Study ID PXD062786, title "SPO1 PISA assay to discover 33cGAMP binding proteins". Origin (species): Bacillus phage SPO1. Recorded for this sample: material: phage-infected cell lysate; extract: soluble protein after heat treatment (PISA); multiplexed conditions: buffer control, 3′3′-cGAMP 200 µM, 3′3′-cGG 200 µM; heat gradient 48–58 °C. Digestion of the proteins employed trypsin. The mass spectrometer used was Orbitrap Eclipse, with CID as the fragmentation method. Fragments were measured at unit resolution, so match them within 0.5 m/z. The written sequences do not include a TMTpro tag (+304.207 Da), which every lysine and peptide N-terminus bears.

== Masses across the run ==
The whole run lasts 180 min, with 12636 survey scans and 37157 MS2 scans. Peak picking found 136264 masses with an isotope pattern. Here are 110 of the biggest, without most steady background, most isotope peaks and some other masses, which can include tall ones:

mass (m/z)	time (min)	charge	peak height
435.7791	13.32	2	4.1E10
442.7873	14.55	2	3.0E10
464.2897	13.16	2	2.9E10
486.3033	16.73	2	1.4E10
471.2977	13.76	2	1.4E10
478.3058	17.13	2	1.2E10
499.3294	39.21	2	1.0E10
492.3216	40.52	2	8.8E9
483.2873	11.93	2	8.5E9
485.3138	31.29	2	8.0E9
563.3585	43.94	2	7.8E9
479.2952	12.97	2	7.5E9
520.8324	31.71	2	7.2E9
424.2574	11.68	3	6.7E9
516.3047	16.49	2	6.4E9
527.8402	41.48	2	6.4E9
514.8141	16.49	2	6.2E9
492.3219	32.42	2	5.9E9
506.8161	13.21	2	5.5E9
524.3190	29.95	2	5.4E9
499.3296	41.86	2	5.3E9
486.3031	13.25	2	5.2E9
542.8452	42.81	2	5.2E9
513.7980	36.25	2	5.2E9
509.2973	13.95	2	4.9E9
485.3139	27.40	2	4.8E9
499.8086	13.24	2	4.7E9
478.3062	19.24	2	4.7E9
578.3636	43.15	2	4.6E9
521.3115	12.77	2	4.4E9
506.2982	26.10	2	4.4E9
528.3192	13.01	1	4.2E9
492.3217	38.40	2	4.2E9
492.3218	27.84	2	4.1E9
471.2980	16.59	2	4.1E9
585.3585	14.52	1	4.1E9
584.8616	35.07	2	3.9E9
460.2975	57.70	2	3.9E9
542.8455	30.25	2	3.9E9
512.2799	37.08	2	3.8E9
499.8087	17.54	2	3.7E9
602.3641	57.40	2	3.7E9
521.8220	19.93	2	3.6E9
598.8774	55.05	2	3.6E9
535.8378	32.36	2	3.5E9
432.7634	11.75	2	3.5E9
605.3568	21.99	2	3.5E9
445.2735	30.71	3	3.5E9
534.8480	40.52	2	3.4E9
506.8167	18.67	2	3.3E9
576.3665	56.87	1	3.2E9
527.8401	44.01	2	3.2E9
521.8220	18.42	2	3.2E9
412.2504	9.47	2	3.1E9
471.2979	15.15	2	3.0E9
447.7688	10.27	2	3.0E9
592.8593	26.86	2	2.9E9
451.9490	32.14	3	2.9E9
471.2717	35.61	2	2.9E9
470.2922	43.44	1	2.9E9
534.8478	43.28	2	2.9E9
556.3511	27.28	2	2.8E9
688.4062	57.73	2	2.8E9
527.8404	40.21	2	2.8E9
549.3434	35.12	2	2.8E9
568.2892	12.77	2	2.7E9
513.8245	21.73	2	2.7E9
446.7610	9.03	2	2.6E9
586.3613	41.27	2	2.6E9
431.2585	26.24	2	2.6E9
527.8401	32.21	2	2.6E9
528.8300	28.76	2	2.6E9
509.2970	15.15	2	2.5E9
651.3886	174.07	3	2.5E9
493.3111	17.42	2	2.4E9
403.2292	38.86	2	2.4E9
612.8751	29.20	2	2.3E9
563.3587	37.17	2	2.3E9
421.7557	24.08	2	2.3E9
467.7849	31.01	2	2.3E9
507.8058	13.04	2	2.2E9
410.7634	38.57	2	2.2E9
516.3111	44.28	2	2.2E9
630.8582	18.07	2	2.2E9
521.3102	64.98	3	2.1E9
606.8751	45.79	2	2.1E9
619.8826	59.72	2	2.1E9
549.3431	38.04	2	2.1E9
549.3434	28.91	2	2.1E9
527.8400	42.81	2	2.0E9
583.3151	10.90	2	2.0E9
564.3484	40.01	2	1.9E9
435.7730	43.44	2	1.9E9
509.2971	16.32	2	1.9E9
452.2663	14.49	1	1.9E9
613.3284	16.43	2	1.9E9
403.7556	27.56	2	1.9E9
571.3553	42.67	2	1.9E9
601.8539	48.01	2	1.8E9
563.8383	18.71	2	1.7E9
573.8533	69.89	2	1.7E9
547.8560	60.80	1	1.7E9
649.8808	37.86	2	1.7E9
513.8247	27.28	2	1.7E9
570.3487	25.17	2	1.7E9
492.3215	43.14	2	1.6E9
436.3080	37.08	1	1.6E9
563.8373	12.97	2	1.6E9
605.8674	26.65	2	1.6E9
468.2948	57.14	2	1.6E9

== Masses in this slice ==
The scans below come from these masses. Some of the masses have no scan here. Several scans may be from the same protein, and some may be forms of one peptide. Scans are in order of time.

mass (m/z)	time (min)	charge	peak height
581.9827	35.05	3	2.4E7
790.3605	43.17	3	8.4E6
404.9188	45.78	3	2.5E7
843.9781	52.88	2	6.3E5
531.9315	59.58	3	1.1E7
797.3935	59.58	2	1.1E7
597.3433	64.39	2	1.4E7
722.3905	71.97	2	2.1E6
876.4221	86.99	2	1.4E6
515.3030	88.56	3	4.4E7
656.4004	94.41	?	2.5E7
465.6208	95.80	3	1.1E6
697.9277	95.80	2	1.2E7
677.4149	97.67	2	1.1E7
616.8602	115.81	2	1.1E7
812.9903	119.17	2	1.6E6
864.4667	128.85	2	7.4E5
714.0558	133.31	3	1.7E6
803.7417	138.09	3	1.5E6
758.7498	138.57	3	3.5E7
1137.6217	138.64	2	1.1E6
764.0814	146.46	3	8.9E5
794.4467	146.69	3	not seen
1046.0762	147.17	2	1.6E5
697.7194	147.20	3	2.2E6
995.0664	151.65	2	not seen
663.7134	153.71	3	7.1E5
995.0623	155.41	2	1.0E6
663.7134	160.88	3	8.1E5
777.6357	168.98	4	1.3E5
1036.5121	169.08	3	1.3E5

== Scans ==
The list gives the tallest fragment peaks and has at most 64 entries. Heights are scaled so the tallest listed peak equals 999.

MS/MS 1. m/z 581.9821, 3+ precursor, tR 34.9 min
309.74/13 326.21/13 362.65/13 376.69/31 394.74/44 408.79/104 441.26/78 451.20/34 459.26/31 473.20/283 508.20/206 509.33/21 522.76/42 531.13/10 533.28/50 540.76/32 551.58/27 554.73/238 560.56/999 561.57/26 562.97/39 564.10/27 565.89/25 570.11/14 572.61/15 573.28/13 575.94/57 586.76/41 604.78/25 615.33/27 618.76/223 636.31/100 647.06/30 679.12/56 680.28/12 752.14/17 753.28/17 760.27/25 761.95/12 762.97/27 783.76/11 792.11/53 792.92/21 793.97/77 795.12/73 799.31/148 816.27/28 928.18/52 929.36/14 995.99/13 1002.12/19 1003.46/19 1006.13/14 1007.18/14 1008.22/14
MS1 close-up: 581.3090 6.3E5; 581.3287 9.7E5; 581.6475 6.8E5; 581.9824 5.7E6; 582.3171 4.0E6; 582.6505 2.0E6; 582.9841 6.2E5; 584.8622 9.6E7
Proposed peptides:
* M(+15.99)NIHEYQGK, very high
Peak identities:
ion	m/z
y1	451.20
y2	508.20
y3	636.31
y4	799.31
y6^2+	533.28
b3	679.12
b4	816.27
b4^2+	408.79
b5^2+	473.20
b6^2+	554.73
b7^2+	618.76
y2 isotope	509.33
b3 isotope	680.28

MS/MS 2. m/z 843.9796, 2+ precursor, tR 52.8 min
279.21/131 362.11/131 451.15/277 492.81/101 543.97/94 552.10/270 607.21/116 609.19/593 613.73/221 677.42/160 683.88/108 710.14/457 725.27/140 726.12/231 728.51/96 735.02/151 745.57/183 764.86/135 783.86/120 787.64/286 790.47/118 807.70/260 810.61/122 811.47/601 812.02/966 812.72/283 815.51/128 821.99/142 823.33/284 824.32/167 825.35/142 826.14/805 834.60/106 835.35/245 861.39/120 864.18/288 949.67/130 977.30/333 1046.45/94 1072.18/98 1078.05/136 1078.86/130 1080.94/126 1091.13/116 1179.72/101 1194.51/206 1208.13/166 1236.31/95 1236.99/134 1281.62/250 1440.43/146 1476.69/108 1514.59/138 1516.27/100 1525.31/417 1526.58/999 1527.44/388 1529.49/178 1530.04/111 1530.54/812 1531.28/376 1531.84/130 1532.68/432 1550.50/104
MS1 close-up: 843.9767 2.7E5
Proposed peptides:
* TSNGAEITGTK, very high
Peak identities:
ion	m/z
y1	451.15
y2	552.10
y3	609.19
y4	710.14
y5	823.33
y9	1194.51
y10	1281.62
b3	607.21
b6	864.18
b7	977.30
b10	1236.31
y5 isotope	824.32

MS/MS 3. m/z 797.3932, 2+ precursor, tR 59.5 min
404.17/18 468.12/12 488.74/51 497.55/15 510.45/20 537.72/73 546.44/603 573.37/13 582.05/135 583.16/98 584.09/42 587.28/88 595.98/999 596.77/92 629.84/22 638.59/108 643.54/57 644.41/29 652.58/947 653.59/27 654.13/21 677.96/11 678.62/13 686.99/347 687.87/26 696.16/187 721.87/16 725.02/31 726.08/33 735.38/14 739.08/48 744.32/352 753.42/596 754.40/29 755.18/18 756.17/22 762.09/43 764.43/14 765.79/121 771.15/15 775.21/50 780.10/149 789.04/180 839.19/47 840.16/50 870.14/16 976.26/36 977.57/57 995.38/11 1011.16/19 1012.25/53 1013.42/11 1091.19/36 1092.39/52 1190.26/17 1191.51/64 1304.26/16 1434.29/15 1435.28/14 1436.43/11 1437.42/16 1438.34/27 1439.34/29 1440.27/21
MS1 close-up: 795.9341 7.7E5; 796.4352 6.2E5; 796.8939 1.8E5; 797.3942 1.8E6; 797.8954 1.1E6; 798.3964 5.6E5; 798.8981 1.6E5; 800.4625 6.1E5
Proposed peptides:
* YDAANHDVISNA, very high
Peak identities:
ion	m/z
b7^2+	546.44
b8^2+	595.98
b9^2+	652.58
b10^2+	696.16
b10-18^2+	686.99
b8-17^2+ or b8-18^2+	587.28

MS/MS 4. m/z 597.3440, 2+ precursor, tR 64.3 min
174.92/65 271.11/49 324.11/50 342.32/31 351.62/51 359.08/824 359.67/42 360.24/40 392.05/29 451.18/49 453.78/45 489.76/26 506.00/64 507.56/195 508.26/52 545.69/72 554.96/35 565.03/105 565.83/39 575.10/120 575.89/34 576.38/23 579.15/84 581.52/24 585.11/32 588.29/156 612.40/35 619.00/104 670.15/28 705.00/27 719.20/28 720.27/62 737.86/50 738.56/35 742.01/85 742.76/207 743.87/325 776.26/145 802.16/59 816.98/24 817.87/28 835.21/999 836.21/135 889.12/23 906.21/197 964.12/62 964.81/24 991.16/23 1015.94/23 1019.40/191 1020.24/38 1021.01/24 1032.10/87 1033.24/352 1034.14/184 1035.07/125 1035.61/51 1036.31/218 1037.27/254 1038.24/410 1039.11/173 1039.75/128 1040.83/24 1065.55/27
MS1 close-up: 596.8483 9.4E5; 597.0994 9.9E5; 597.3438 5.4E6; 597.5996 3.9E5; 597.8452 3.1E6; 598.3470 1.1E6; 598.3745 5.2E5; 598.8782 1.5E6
Proposed peptides:
* SNITDAIR, very high
Peak identities:
ion	m/z
y1	174.92
y3	359.08
y5	575.10
y7	802.16
b1	392.05
b2	506.00
b4	720.27
b5	835.21
b6	906.21
b7	1019.40
y6-18	670.15
prec-18^2+	588.29
b5 isotope	836.21
b7 isotope	1020.24

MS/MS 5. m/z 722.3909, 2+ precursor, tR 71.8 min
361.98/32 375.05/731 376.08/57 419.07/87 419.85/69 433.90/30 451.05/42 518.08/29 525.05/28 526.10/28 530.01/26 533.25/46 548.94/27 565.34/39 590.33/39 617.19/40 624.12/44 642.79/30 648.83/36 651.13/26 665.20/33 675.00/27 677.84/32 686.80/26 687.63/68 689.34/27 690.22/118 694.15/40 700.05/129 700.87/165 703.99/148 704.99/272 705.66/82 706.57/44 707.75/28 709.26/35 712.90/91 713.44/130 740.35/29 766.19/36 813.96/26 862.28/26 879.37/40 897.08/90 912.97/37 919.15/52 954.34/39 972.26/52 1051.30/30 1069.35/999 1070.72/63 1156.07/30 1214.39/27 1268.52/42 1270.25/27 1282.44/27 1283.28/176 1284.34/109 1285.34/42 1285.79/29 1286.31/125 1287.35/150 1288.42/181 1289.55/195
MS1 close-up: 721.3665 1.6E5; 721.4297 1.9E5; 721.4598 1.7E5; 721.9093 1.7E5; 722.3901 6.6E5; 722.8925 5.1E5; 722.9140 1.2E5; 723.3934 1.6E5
Proposed peptides:
* GYGTTLGN(+0.98)SLR, high
Peak identities:
ion	m/z
y3	375.05
y8	862.28
y9	919.15
b1	361.98
b2	525.05
b6	897.08
b7	954.34
b8	1069.35
y5-17	530.01
b4-18	665.20
b5-18	766.19
b6-18	879.37
b8-18	1051.30
prec-18^2+	713.44
y3 isotope	376.08

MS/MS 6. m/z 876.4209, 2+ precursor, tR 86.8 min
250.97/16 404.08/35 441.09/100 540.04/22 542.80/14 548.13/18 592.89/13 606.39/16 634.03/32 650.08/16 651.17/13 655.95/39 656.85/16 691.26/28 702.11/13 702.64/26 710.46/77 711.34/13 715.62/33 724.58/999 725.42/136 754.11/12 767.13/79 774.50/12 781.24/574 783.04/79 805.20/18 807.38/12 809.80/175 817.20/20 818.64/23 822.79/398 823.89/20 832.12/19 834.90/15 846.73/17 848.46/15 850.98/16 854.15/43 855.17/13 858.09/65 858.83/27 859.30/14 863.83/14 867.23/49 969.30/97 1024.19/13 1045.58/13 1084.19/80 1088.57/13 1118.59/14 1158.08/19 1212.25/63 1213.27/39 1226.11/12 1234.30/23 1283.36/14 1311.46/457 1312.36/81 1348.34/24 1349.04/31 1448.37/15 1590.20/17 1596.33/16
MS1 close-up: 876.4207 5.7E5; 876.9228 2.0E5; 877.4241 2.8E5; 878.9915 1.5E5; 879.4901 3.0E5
Proposed peptides:
* VTEGYDDQVHIGD, very high
Source protein: Gp34.73 (34.73, B6V314)
Peak identities:
ion	m/z
y4	441.09
y5	540.04
y7	783.04
y12	1348.34
b1	404.08
b3	634.03
b4	691.26
b5	854.15
b6	969.30
b7	1084.19
b8	1212.25
b9	1311.46
b10^2+	724.58
b11^2+	781.24
b12^2+	809.80
prec-18^2+	867.23
b5 isotope	855.17
b8 isotope	1213.27
b9 isotope	1312.36

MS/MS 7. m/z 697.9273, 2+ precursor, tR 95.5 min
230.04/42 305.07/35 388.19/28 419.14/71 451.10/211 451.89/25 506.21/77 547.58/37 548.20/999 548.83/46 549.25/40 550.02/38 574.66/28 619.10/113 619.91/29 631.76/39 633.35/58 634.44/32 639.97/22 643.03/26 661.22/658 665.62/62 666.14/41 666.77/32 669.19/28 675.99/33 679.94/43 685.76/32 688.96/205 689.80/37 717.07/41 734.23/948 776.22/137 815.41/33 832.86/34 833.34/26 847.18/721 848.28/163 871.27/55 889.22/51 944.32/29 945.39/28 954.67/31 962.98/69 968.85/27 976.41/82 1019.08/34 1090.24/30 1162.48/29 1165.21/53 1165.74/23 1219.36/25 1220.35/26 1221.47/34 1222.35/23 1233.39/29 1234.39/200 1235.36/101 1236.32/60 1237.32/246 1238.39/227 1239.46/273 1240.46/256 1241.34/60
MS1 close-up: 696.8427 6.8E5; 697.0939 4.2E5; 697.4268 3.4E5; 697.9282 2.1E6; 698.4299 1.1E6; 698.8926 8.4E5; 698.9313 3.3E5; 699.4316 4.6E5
Proposed peptides:
* NSLDIPK, very high
Source protein: Putative gene 52 protein (52, O48406)
Peak identities:
ion	m/z
y1	451.10
y2	548.20
y3	661.22
y4	776.22
y6	976.41
b1	419.14
b2	506.21
b3	619.10
b4	734.23
b5	847.18
b6	944.32
prec-18^2+	688.96
b3 isotope	619.91
b5 isotope	848.28

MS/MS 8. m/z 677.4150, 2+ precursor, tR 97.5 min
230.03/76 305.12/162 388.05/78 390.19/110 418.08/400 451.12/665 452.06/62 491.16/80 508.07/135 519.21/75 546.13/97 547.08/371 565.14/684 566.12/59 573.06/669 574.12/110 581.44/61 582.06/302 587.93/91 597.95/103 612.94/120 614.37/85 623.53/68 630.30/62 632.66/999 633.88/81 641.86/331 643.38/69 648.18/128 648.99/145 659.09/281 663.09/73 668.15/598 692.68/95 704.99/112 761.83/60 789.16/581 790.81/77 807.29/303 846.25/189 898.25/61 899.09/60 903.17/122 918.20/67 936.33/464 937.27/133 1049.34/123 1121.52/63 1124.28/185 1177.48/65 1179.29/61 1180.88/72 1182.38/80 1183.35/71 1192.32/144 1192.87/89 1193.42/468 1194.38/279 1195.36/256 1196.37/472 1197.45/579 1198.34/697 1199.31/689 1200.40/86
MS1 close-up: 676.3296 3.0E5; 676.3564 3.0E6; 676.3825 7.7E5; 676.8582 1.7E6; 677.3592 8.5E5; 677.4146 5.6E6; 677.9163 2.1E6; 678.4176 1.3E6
Proposed peptides:
* LEELGGK, high
Peak identities:
ion	m/z
y1	451.12
y2	508.07
y3	565.14
y5	807.29
y6	936.33
b1	418.08
b2	547.08
b4	789.16
b5	846.25
b6	903.17
y2-17	491.16
y6-18	918.20
a1	390.19
a2	519.21
a3	648.18
prec-18^2+	668.15
y1 isotope	452.06
y3 isotope	566.12
y6 isotope	937.27

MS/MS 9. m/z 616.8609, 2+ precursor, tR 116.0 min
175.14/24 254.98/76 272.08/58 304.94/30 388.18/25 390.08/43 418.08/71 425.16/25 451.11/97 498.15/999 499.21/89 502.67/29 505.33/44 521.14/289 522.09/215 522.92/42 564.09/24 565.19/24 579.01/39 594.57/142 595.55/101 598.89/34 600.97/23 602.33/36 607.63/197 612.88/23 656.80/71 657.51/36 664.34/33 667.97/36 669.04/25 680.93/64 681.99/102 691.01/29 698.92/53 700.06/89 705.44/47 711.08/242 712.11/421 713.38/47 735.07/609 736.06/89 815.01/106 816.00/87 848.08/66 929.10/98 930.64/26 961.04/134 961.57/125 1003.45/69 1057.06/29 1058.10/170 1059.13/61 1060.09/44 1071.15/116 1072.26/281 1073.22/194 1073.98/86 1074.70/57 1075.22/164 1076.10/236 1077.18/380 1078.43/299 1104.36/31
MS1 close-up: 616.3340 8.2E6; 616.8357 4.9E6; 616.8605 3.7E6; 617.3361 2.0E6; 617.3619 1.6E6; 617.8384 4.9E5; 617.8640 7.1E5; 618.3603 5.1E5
Proposed peptides:
* LSDDLLPR, very high
Peak identities:
ion	m/z
y2	272.08
y4	498.15
y7	815.01
b1	418.08
b4	735.07
b5	848.08
b6	961.57
y2-17	254.98
y6-17	711.08
b3-18	602.33
a1	390.08
prec-18^2+	607.63
y4 isotope	499.21
b4 isotope	736.06

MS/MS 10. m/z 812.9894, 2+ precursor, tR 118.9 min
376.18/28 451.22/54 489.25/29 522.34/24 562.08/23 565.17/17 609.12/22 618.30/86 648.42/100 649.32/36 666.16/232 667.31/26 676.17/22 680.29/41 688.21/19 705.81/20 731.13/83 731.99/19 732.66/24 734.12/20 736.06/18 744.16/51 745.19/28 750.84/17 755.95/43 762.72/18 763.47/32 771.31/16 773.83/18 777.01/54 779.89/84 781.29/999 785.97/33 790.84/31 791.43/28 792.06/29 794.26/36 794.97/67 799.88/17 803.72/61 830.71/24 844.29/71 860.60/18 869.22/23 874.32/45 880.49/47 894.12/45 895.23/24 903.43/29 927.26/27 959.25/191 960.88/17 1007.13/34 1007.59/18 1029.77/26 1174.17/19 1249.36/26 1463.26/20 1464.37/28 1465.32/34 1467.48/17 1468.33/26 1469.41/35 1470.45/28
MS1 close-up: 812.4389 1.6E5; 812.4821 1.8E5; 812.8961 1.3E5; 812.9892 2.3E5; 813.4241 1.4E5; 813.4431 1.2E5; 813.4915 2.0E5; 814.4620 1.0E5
Proposed peptides:
* ALEIIN(+0.98)SQK, very high
Source protein: Putative gene 52 protein (52, O48406)
Peak identities:
ion	m/z
y1	451.22
y3	666.16
y4	781.29
y8	1249.36
b1	376.18
b2	489.25
b3	618.30
b4	731.13
b5	844.29
b6	959.25
y2-17	562.08
prec-18^2+	803.72
y3 isotope	667.31
b4 isotope	731.99

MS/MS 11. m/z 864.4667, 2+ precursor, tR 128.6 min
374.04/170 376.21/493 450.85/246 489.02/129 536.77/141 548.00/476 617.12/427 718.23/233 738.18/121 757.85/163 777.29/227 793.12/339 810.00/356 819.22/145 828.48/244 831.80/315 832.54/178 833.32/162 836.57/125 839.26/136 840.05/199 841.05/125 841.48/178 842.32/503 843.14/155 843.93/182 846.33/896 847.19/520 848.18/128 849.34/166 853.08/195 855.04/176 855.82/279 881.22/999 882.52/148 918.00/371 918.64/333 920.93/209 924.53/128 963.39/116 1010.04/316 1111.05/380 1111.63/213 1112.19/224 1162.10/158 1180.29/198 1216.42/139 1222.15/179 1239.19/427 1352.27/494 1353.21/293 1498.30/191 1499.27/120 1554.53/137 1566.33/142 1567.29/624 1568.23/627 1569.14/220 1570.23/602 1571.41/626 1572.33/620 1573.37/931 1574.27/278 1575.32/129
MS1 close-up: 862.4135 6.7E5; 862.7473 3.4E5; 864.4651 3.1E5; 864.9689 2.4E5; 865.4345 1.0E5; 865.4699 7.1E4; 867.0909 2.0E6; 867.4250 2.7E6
Proposed peptides:
* ALQTEAPFEYVR, very high
Peak identities:
ion	m/z
y6	810.00
y7	881.22
y8	1010.04
y9	1111.05
y10	1239.19
y11	1352.27
b2	489.02
b3	617.12
b4	718.23
a5	819.22
prec-18^2+	855.04
y11 isotope	1353.21

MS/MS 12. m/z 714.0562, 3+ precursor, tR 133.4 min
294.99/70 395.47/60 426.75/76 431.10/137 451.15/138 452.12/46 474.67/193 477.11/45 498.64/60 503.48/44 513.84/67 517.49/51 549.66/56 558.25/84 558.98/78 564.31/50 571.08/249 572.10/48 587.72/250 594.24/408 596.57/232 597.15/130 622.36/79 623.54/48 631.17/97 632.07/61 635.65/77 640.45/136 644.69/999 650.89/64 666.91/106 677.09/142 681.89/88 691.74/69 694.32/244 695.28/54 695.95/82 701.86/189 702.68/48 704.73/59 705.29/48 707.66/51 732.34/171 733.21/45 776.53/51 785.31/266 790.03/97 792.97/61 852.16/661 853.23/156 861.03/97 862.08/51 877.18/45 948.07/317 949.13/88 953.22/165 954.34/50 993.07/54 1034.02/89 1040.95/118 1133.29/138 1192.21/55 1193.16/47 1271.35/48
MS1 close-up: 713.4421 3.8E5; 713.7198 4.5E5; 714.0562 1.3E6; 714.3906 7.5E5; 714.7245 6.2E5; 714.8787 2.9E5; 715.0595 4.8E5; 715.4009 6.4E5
Proposed peptides:
* DGEAIASPAATPALPDIAR, very high
Peak identities:
ion	m/z
y5	571.08
y8	852.16
y9	953.22
y12	1192.21
y12^2+	596.57
y13^2+	640.45
y15^2+	732.34
b4	677.09
b5	790.03
b6^2+	431.10
b7^2+	474.67
b10^2+	594.24
b11^2+	644.69
b14^2+	785.31
y12-18^2+	587.72
y13-18^2+	631.17
b9-18^2+	549.66
b11-18^2+	635.65
b6 or y18^2+	861.03
b7 or b17^2+	948.07
y5 isotope	572.10
y8 isotope	853.23
y9 isotope	954.34
y12 isotope	1193.16

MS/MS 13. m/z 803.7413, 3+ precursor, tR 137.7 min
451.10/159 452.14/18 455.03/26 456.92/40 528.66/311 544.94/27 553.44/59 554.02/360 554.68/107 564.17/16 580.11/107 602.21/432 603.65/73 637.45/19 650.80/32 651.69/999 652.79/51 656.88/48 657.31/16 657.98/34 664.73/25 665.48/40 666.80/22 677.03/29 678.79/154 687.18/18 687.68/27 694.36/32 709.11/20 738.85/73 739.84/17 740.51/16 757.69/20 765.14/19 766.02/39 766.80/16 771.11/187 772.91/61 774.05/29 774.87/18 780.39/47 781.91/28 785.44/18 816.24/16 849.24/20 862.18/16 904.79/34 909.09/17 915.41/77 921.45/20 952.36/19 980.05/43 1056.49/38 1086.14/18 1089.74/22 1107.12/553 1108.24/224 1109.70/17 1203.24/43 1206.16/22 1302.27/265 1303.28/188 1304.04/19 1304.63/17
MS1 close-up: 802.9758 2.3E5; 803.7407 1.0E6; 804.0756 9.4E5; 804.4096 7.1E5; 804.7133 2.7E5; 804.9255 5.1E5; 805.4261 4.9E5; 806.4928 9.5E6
Proposed peptides:
* AYAGEIM(+15.99)FVPDEDAEK, very high
Source protein: Putative gene 52 protein (52, O48406)
Peak identities:
ion	m/z
y1	451.10
y2	580.11
y4	766.02
y7	1107.12
y7^2+	554.02
y8	1206.16
y8^2+	603.65
y9^2+	677.03
b7^2+	528.66
b8	1203.24
b8^2+	602.21
b9	1302.27
b9^2+	651.69
b14^2+	915.41
y1 isotope	452.14
y7 isotope	1108.24
b9 isotope	1303.28

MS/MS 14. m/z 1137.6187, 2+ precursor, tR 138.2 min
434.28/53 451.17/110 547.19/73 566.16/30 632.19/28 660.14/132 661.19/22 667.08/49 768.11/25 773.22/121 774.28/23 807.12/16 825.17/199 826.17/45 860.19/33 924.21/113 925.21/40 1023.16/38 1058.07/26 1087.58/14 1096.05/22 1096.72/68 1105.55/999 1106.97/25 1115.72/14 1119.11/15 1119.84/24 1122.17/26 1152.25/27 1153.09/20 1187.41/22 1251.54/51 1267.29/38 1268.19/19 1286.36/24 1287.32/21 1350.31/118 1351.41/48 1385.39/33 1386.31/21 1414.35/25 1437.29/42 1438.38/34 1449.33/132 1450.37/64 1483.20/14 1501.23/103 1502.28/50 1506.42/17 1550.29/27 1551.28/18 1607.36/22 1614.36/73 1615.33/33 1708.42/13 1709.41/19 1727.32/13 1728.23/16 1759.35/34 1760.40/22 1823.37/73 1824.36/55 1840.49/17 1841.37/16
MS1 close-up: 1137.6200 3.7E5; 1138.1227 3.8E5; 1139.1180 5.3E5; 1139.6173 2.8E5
Proposed peptides:
* ELIISM(+15.99)DEVVGTTDK, very high
Peak identities:
ion	m/z
y1	451.17
y2	566.16
y3	667.08
y4	768.11
y5	825.17
y6	924.21
y7	1023.16
y8	1152.25
y9	1267.29
y10	1414.35
y12	1614.36
b2	547.19
b3	660.14
b4	773.22
b5	860.19
b7	1122.17
b8	1251.54
b9	1350.31
b10	1449.33
a3	632.19
b3 isotope	661.19
b4 isotope	774.28
y5 isotope	826.17
y6 isotope	925.21
y8 isotope	1153.09
y9 isotope	1268.19
b9 isotope	1351.41
b10 isotope	1450.37
y12 isotope	1615.33

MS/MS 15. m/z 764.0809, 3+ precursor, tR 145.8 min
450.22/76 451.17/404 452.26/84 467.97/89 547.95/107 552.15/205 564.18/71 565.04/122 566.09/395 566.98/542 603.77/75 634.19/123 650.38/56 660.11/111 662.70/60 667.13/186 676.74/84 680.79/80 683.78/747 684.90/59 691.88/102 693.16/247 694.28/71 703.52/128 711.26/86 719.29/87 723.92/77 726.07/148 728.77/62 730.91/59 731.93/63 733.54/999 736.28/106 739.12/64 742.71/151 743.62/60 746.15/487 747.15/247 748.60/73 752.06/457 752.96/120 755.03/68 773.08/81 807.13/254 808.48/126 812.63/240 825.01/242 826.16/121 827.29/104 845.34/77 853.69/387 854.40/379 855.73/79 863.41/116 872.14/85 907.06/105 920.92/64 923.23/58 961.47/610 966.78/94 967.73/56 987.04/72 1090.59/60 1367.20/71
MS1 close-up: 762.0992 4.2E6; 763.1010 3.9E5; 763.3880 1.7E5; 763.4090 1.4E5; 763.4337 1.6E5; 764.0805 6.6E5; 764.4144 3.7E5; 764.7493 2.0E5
Against scan 14, the neutral mass is about 16.00 Da heavier. Recurring here: scan 14's b3, y1, y2 and y3.
Proposed peptides:
* ELIISM(+31.99)DEVVGTTDK, moderate
Peak identities:
ion	m/z
y1	451.17
y2	566.09
y3	667.13
y13^2+	872.14
b3	660.11
b9^2+	683.78
b10^2+	733.54
b12^2+	812.63
b13-18^2+	853.69
y9^2+ or b8^2+	634.19
y13-18^2+ or b13^2+	863.41
y1 isotope	452.26

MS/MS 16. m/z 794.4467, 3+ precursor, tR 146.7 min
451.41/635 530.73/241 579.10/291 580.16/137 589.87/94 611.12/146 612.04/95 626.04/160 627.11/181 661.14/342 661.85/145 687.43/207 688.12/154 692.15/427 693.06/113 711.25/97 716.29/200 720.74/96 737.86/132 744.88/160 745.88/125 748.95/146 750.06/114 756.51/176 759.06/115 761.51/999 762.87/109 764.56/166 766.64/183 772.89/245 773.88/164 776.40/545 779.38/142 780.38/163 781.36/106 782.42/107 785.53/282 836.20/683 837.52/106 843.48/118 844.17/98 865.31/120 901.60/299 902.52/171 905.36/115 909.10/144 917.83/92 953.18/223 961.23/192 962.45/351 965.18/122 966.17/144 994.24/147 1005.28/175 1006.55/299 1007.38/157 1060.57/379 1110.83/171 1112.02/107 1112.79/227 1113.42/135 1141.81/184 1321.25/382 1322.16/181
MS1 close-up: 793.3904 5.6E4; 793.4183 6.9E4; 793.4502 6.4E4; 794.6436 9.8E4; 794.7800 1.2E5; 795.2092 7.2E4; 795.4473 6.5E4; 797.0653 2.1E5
Proposed peptides:
* M(+15.99)AEGPVTTDVPASILQK, very high
Peak identities:
ion	m/z
y1	451.41
y2	579.10
y3	692.15
y7	1060.57
y10^2+	688.12
y14^2+	865.31
b6	905.36
b7	1006.55
b10^2+	661.14
y3 isotope	693.06
b7 isotope	1007.38

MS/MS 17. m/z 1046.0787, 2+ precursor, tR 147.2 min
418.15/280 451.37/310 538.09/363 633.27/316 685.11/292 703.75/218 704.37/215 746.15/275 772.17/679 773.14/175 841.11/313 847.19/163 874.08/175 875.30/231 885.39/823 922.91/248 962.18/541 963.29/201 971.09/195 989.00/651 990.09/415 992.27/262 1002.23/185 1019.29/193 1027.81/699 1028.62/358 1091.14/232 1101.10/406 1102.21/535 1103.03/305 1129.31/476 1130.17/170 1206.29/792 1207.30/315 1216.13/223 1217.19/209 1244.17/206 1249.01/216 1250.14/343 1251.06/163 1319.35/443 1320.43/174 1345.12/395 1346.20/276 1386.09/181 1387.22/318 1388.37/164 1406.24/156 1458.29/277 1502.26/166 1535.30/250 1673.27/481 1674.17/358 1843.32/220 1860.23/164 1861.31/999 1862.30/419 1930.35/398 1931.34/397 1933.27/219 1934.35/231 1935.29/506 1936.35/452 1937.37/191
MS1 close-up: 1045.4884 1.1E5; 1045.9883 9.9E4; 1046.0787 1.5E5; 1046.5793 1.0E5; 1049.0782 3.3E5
Proposed peptides:
* ISQITDEDISFSK, very high
Peak identities:
ion	m/z
y2	538.09
y3	685.11
y4	772.17
y5	885.39
y7	1129.31
y8	1244.17
y10	1458.29
b1	418.15
b3	633.27
b4	746.15
b5	847.19
b6	962.18
b7	1091.14
b8	1206.29
b9	1319.35
b10	1406.24
y4 isotope	773.14
b6 isotope	963.29
y7 isotope	1130.17
b8 isotope	1207.30
b9 isotope	1320.43

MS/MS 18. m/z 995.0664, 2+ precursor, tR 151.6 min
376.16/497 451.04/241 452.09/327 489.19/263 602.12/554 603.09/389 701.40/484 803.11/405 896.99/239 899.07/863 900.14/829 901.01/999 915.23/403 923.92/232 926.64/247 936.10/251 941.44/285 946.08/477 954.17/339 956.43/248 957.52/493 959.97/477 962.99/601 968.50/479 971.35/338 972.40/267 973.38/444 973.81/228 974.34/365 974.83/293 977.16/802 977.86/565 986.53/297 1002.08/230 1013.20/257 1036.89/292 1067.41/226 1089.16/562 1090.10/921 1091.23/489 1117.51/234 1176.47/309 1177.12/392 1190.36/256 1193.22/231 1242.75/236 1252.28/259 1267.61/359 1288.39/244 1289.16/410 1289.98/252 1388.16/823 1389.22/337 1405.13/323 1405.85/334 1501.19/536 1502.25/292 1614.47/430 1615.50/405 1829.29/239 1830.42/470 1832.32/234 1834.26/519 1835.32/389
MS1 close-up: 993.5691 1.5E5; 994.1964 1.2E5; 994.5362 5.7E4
Proposed peptides:
* ALIVTADANEAVALSAR, high
Peak identities:
ion	m/z
y13	1288.39
b1	376.16
b2	489.19
b3	602.12
b4	701.40

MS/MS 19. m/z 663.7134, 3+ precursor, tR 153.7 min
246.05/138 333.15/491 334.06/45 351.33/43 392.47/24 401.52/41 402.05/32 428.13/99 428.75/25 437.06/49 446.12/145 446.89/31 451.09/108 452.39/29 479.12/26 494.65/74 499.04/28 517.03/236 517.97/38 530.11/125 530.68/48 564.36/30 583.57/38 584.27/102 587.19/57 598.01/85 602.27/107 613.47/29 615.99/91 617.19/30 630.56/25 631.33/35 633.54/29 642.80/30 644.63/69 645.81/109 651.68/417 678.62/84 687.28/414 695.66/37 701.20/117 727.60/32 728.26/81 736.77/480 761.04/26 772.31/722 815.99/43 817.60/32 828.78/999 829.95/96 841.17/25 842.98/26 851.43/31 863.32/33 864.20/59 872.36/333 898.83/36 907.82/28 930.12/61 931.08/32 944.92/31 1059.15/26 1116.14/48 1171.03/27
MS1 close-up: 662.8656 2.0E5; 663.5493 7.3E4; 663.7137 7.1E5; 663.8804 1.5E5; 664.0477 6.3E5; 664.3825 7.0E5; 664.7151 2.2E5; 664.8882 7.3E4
Proposed peptides:
* ALIVTADANEAVALSAR, very high
Peak identities:
ion	m/z
y2	246.05
y3	333.15
y4	446.12
y5	517.03
y6	615.99
y7	687.28
y13^2+	644.63
b3	602.27
b4	701.20
b8^2+	530.11
b9^2+	587.19
b10^2+	651.68
b12^2+	736.77
b13^2+	772.31
b14^2+	828.78
b15^2+	872.36
y4-18	428.13
b3-18	584.27
b12-18^2+ or b12-17^2+	728.26
y5 isotope	517.97

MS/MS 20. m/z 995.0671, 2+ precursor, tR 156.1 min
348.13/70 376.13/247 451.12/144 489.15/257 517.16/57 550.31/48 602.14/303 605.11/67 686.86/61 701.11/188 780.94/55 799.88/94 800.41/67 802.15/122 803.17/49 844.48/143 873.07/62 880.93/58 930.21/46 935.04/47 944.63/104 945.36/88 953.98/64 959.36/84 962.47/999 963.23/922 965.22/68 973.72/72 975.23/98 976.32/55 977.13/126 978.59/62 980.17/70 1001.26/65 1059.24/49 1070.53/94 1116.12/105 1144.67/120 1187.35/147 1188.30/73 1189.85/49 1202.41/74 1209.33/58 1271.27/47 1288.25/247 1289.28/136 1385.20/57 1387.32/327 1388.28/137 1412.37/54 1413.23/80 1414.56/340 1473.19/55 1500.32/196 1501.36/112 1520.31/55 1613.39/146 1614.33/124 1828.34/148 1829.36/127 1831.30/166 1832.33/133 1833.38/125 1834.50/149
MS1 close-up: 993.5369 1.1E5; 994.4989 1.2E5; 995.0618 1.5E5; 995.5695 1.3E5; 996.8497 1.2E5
The same neutral mass as scan 19, in a different charge state, but 2 min later. The peaks in common include scan 19's b3, b4 and y5.
Proposed peptides:
* ALIVTADANEAVALSAR, very high
Peak identities:
ion	m/z
y5	517.16
y9	930.21
y10	1001.26
y11	1116.12
y12	1187.35
y13	1288.25
y14	1387.32
y15	1500.32
b1	376.13
b2	489.15
b3	602.14
b4	701.11
b5	802.15
b8	1059.24
y13-17	1271.27
a1	348.13
b5 isotope	803.17
y12 isotope	1188.30
y13 isotope	1289.28
y14 isotope	1388.28
y15 isotope	1501.36

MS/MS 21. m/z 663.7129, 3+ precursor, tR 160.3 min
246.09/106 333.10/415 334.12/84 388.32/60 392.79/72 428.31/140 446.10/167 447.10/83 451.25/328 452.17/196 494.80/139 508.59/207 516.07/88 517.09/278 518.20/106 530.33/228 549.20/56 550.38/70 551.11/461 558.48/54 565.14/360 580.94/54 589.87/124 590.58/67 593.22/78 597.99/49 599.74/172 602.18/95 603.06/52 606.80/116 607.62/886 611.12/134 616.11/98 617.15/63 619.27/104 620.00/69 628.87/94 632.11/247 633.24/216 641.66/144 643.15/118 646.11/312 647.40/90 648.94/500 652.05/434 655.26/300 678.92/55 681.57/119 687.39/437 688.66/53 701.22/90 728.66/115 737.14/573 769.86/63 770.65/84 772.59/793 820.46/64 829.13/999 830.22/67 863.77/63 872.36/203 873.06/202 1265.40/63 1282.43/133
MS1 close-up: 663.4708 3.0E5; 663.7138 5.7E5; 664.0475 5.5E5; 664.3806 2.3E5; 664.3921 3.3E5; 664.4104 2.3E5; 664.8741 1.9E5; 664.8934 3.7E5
The same precursor as scan 19, but 7 min later. Shared peaks include that scan's b13^2+, b14^2+, b15^2+, y2, y3, y4, y5 and y6.
Proposed peptides:
* ALIVTADANEAVALSAR, high
Peak identities:
ion	m/z
y2	246.09
y3	333.10
y4	446.10
y5	517.09
y6	616.11
b3	602.18
b4	701.22
b7^2+	494.80
b8^2+	530.33
b10^2+	652.05
b12^2+	737.14
b13^2+	772.59
b14^2+	829.13
b15^2+	872.36
y7 or b11^2+	687.39
y5 isotope	518.20

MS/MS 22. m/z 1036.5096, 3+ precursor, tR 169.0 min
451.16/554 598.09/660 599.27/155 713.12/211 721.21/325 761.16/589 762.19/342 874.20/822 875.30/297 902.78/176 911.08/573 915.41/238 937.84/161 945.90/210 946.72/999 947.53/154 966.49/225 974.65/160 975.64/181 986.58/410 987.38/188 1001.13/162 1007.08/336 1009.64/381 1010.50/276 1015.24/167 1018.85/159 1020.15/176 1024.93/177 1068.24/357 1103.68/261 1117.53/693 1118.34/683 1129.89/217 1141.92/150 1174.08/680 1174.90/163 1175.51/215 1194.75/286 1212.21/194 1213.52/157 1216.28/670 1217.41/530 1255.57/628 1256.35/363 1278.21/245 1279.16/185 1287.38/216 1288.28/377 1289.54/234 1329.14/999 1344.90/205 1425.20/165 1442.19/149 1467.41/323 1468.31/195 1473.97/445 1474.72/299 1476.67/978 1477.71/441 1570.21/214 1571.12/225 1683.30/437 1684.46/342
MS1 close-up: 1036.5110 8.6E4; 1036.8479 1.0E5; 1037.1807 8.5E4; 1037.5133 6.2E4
Proposed peptides:
* DWDENANEYELHAGEGVLYFK, very high
Source protein: Putative gene 52 protein (52, O48406)
Peak identities:
ion	m/z
y1	451.16
y2	598.09
y3	761.16
y4	874.20
y8	1216.28
y9	1287.38
y10^2+	713.12
y13^2+	915.41
y17^2+	1129.89
y20^2+	1344.90
b3	721.21
b8	1278.21
b10	1570.21
b11	1683.30
b12^2+	911.08
b13^2+	946.72
b14^2+	974.65
b16^2+	1068.24
b17^2+	1117.53
b18^2+	1174.08
b19^2+	1255.57
b20^2+	1329.14
y2 isotope	599.27
y3 isotope	762.19
y4 isotope	875.30
y8 isotope	1217.41
b8 isotope	1279.16
b10 isotope	1571.12
b11 isotope	1684.46

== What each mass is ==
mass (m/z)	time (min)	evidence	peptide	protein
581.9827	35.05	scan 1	M(+15.99)NIHEYQGK	-
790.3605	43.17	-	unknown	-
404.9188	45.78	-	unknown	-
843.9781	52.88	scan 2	TSNGAEITGTK	-
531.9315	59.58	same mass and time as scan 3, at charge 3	YDAANHDVISNA	-
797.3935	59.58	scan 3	YDAANHDVISNA	-
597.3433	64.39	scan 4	SNITDAIR	-
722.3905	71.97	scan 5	GYGTTLGN(+0.98)SLR	-
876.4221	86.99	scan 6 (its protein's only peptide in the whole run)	VTEGYDDQVHIGD	Gp34.73 (B6V314) (rests on one peptide)
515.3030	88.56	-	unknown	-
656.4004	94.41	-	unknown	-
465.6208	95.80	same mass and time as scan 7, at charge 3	NSLDIPK	Putative gene 52 protein (O48406)
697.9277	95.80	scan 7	NSLDIPK	Putative gene 52 protein (O48406)
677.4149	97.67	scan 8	LEELGGK	-
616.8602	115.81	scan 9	LSDDLLPR	-
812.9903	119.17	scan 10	ALEIIN(+0.98)SQK	Putative gene 52 protein (O48406)
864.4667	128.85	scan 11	ALQTEAPFEYVR	-
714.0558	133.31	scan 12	DGEAIASPAATPALPDIAR	-
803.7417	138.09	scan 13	AYAGEIM(+15.99)FVPDEDAEK	Putative gene 52 protein (O48406)
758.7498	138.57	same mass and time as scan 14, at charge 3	ELIISM(+15.99)DEVVGTTDK	-
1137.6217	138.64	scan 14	ELIISM(+15.99)DEVVGTTDK	-
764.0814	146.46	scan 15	ELIISM(+31.99)DEVVGTTDK (uncertain)	-
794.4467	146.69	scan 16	M(+15.99)AEGPVTTDVPASILQK	-
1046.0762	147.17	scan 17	ISQITDEDISFSK	-
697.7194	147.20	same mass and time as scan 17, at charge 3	ISQITDEDISFSK	-
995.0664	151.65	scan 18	ALIVTADANEAVALSAR	-
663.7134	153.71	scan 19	ALIVTADANEAVALSAR	-
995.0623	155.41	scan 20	ALIVTADANEAVALSAR	-
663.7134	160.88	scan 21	ALIVTADANEAVALSAR	-
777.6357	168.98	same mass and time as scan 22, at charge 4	DWDENANEYELHAGEGVLYFK	Putative gene 52 protein (O48406)
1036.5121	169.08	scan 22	DWDENANEYELHAGEGVLYFK	Putative gene 52 protein (O48406)

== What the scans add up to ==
- Scans 7, 10, 13 and 22: 4 peptides of Putative gene 52 protein (52, O48406). These scans cover residues 80-86, 99-119 and 132-156 of its 158 residues.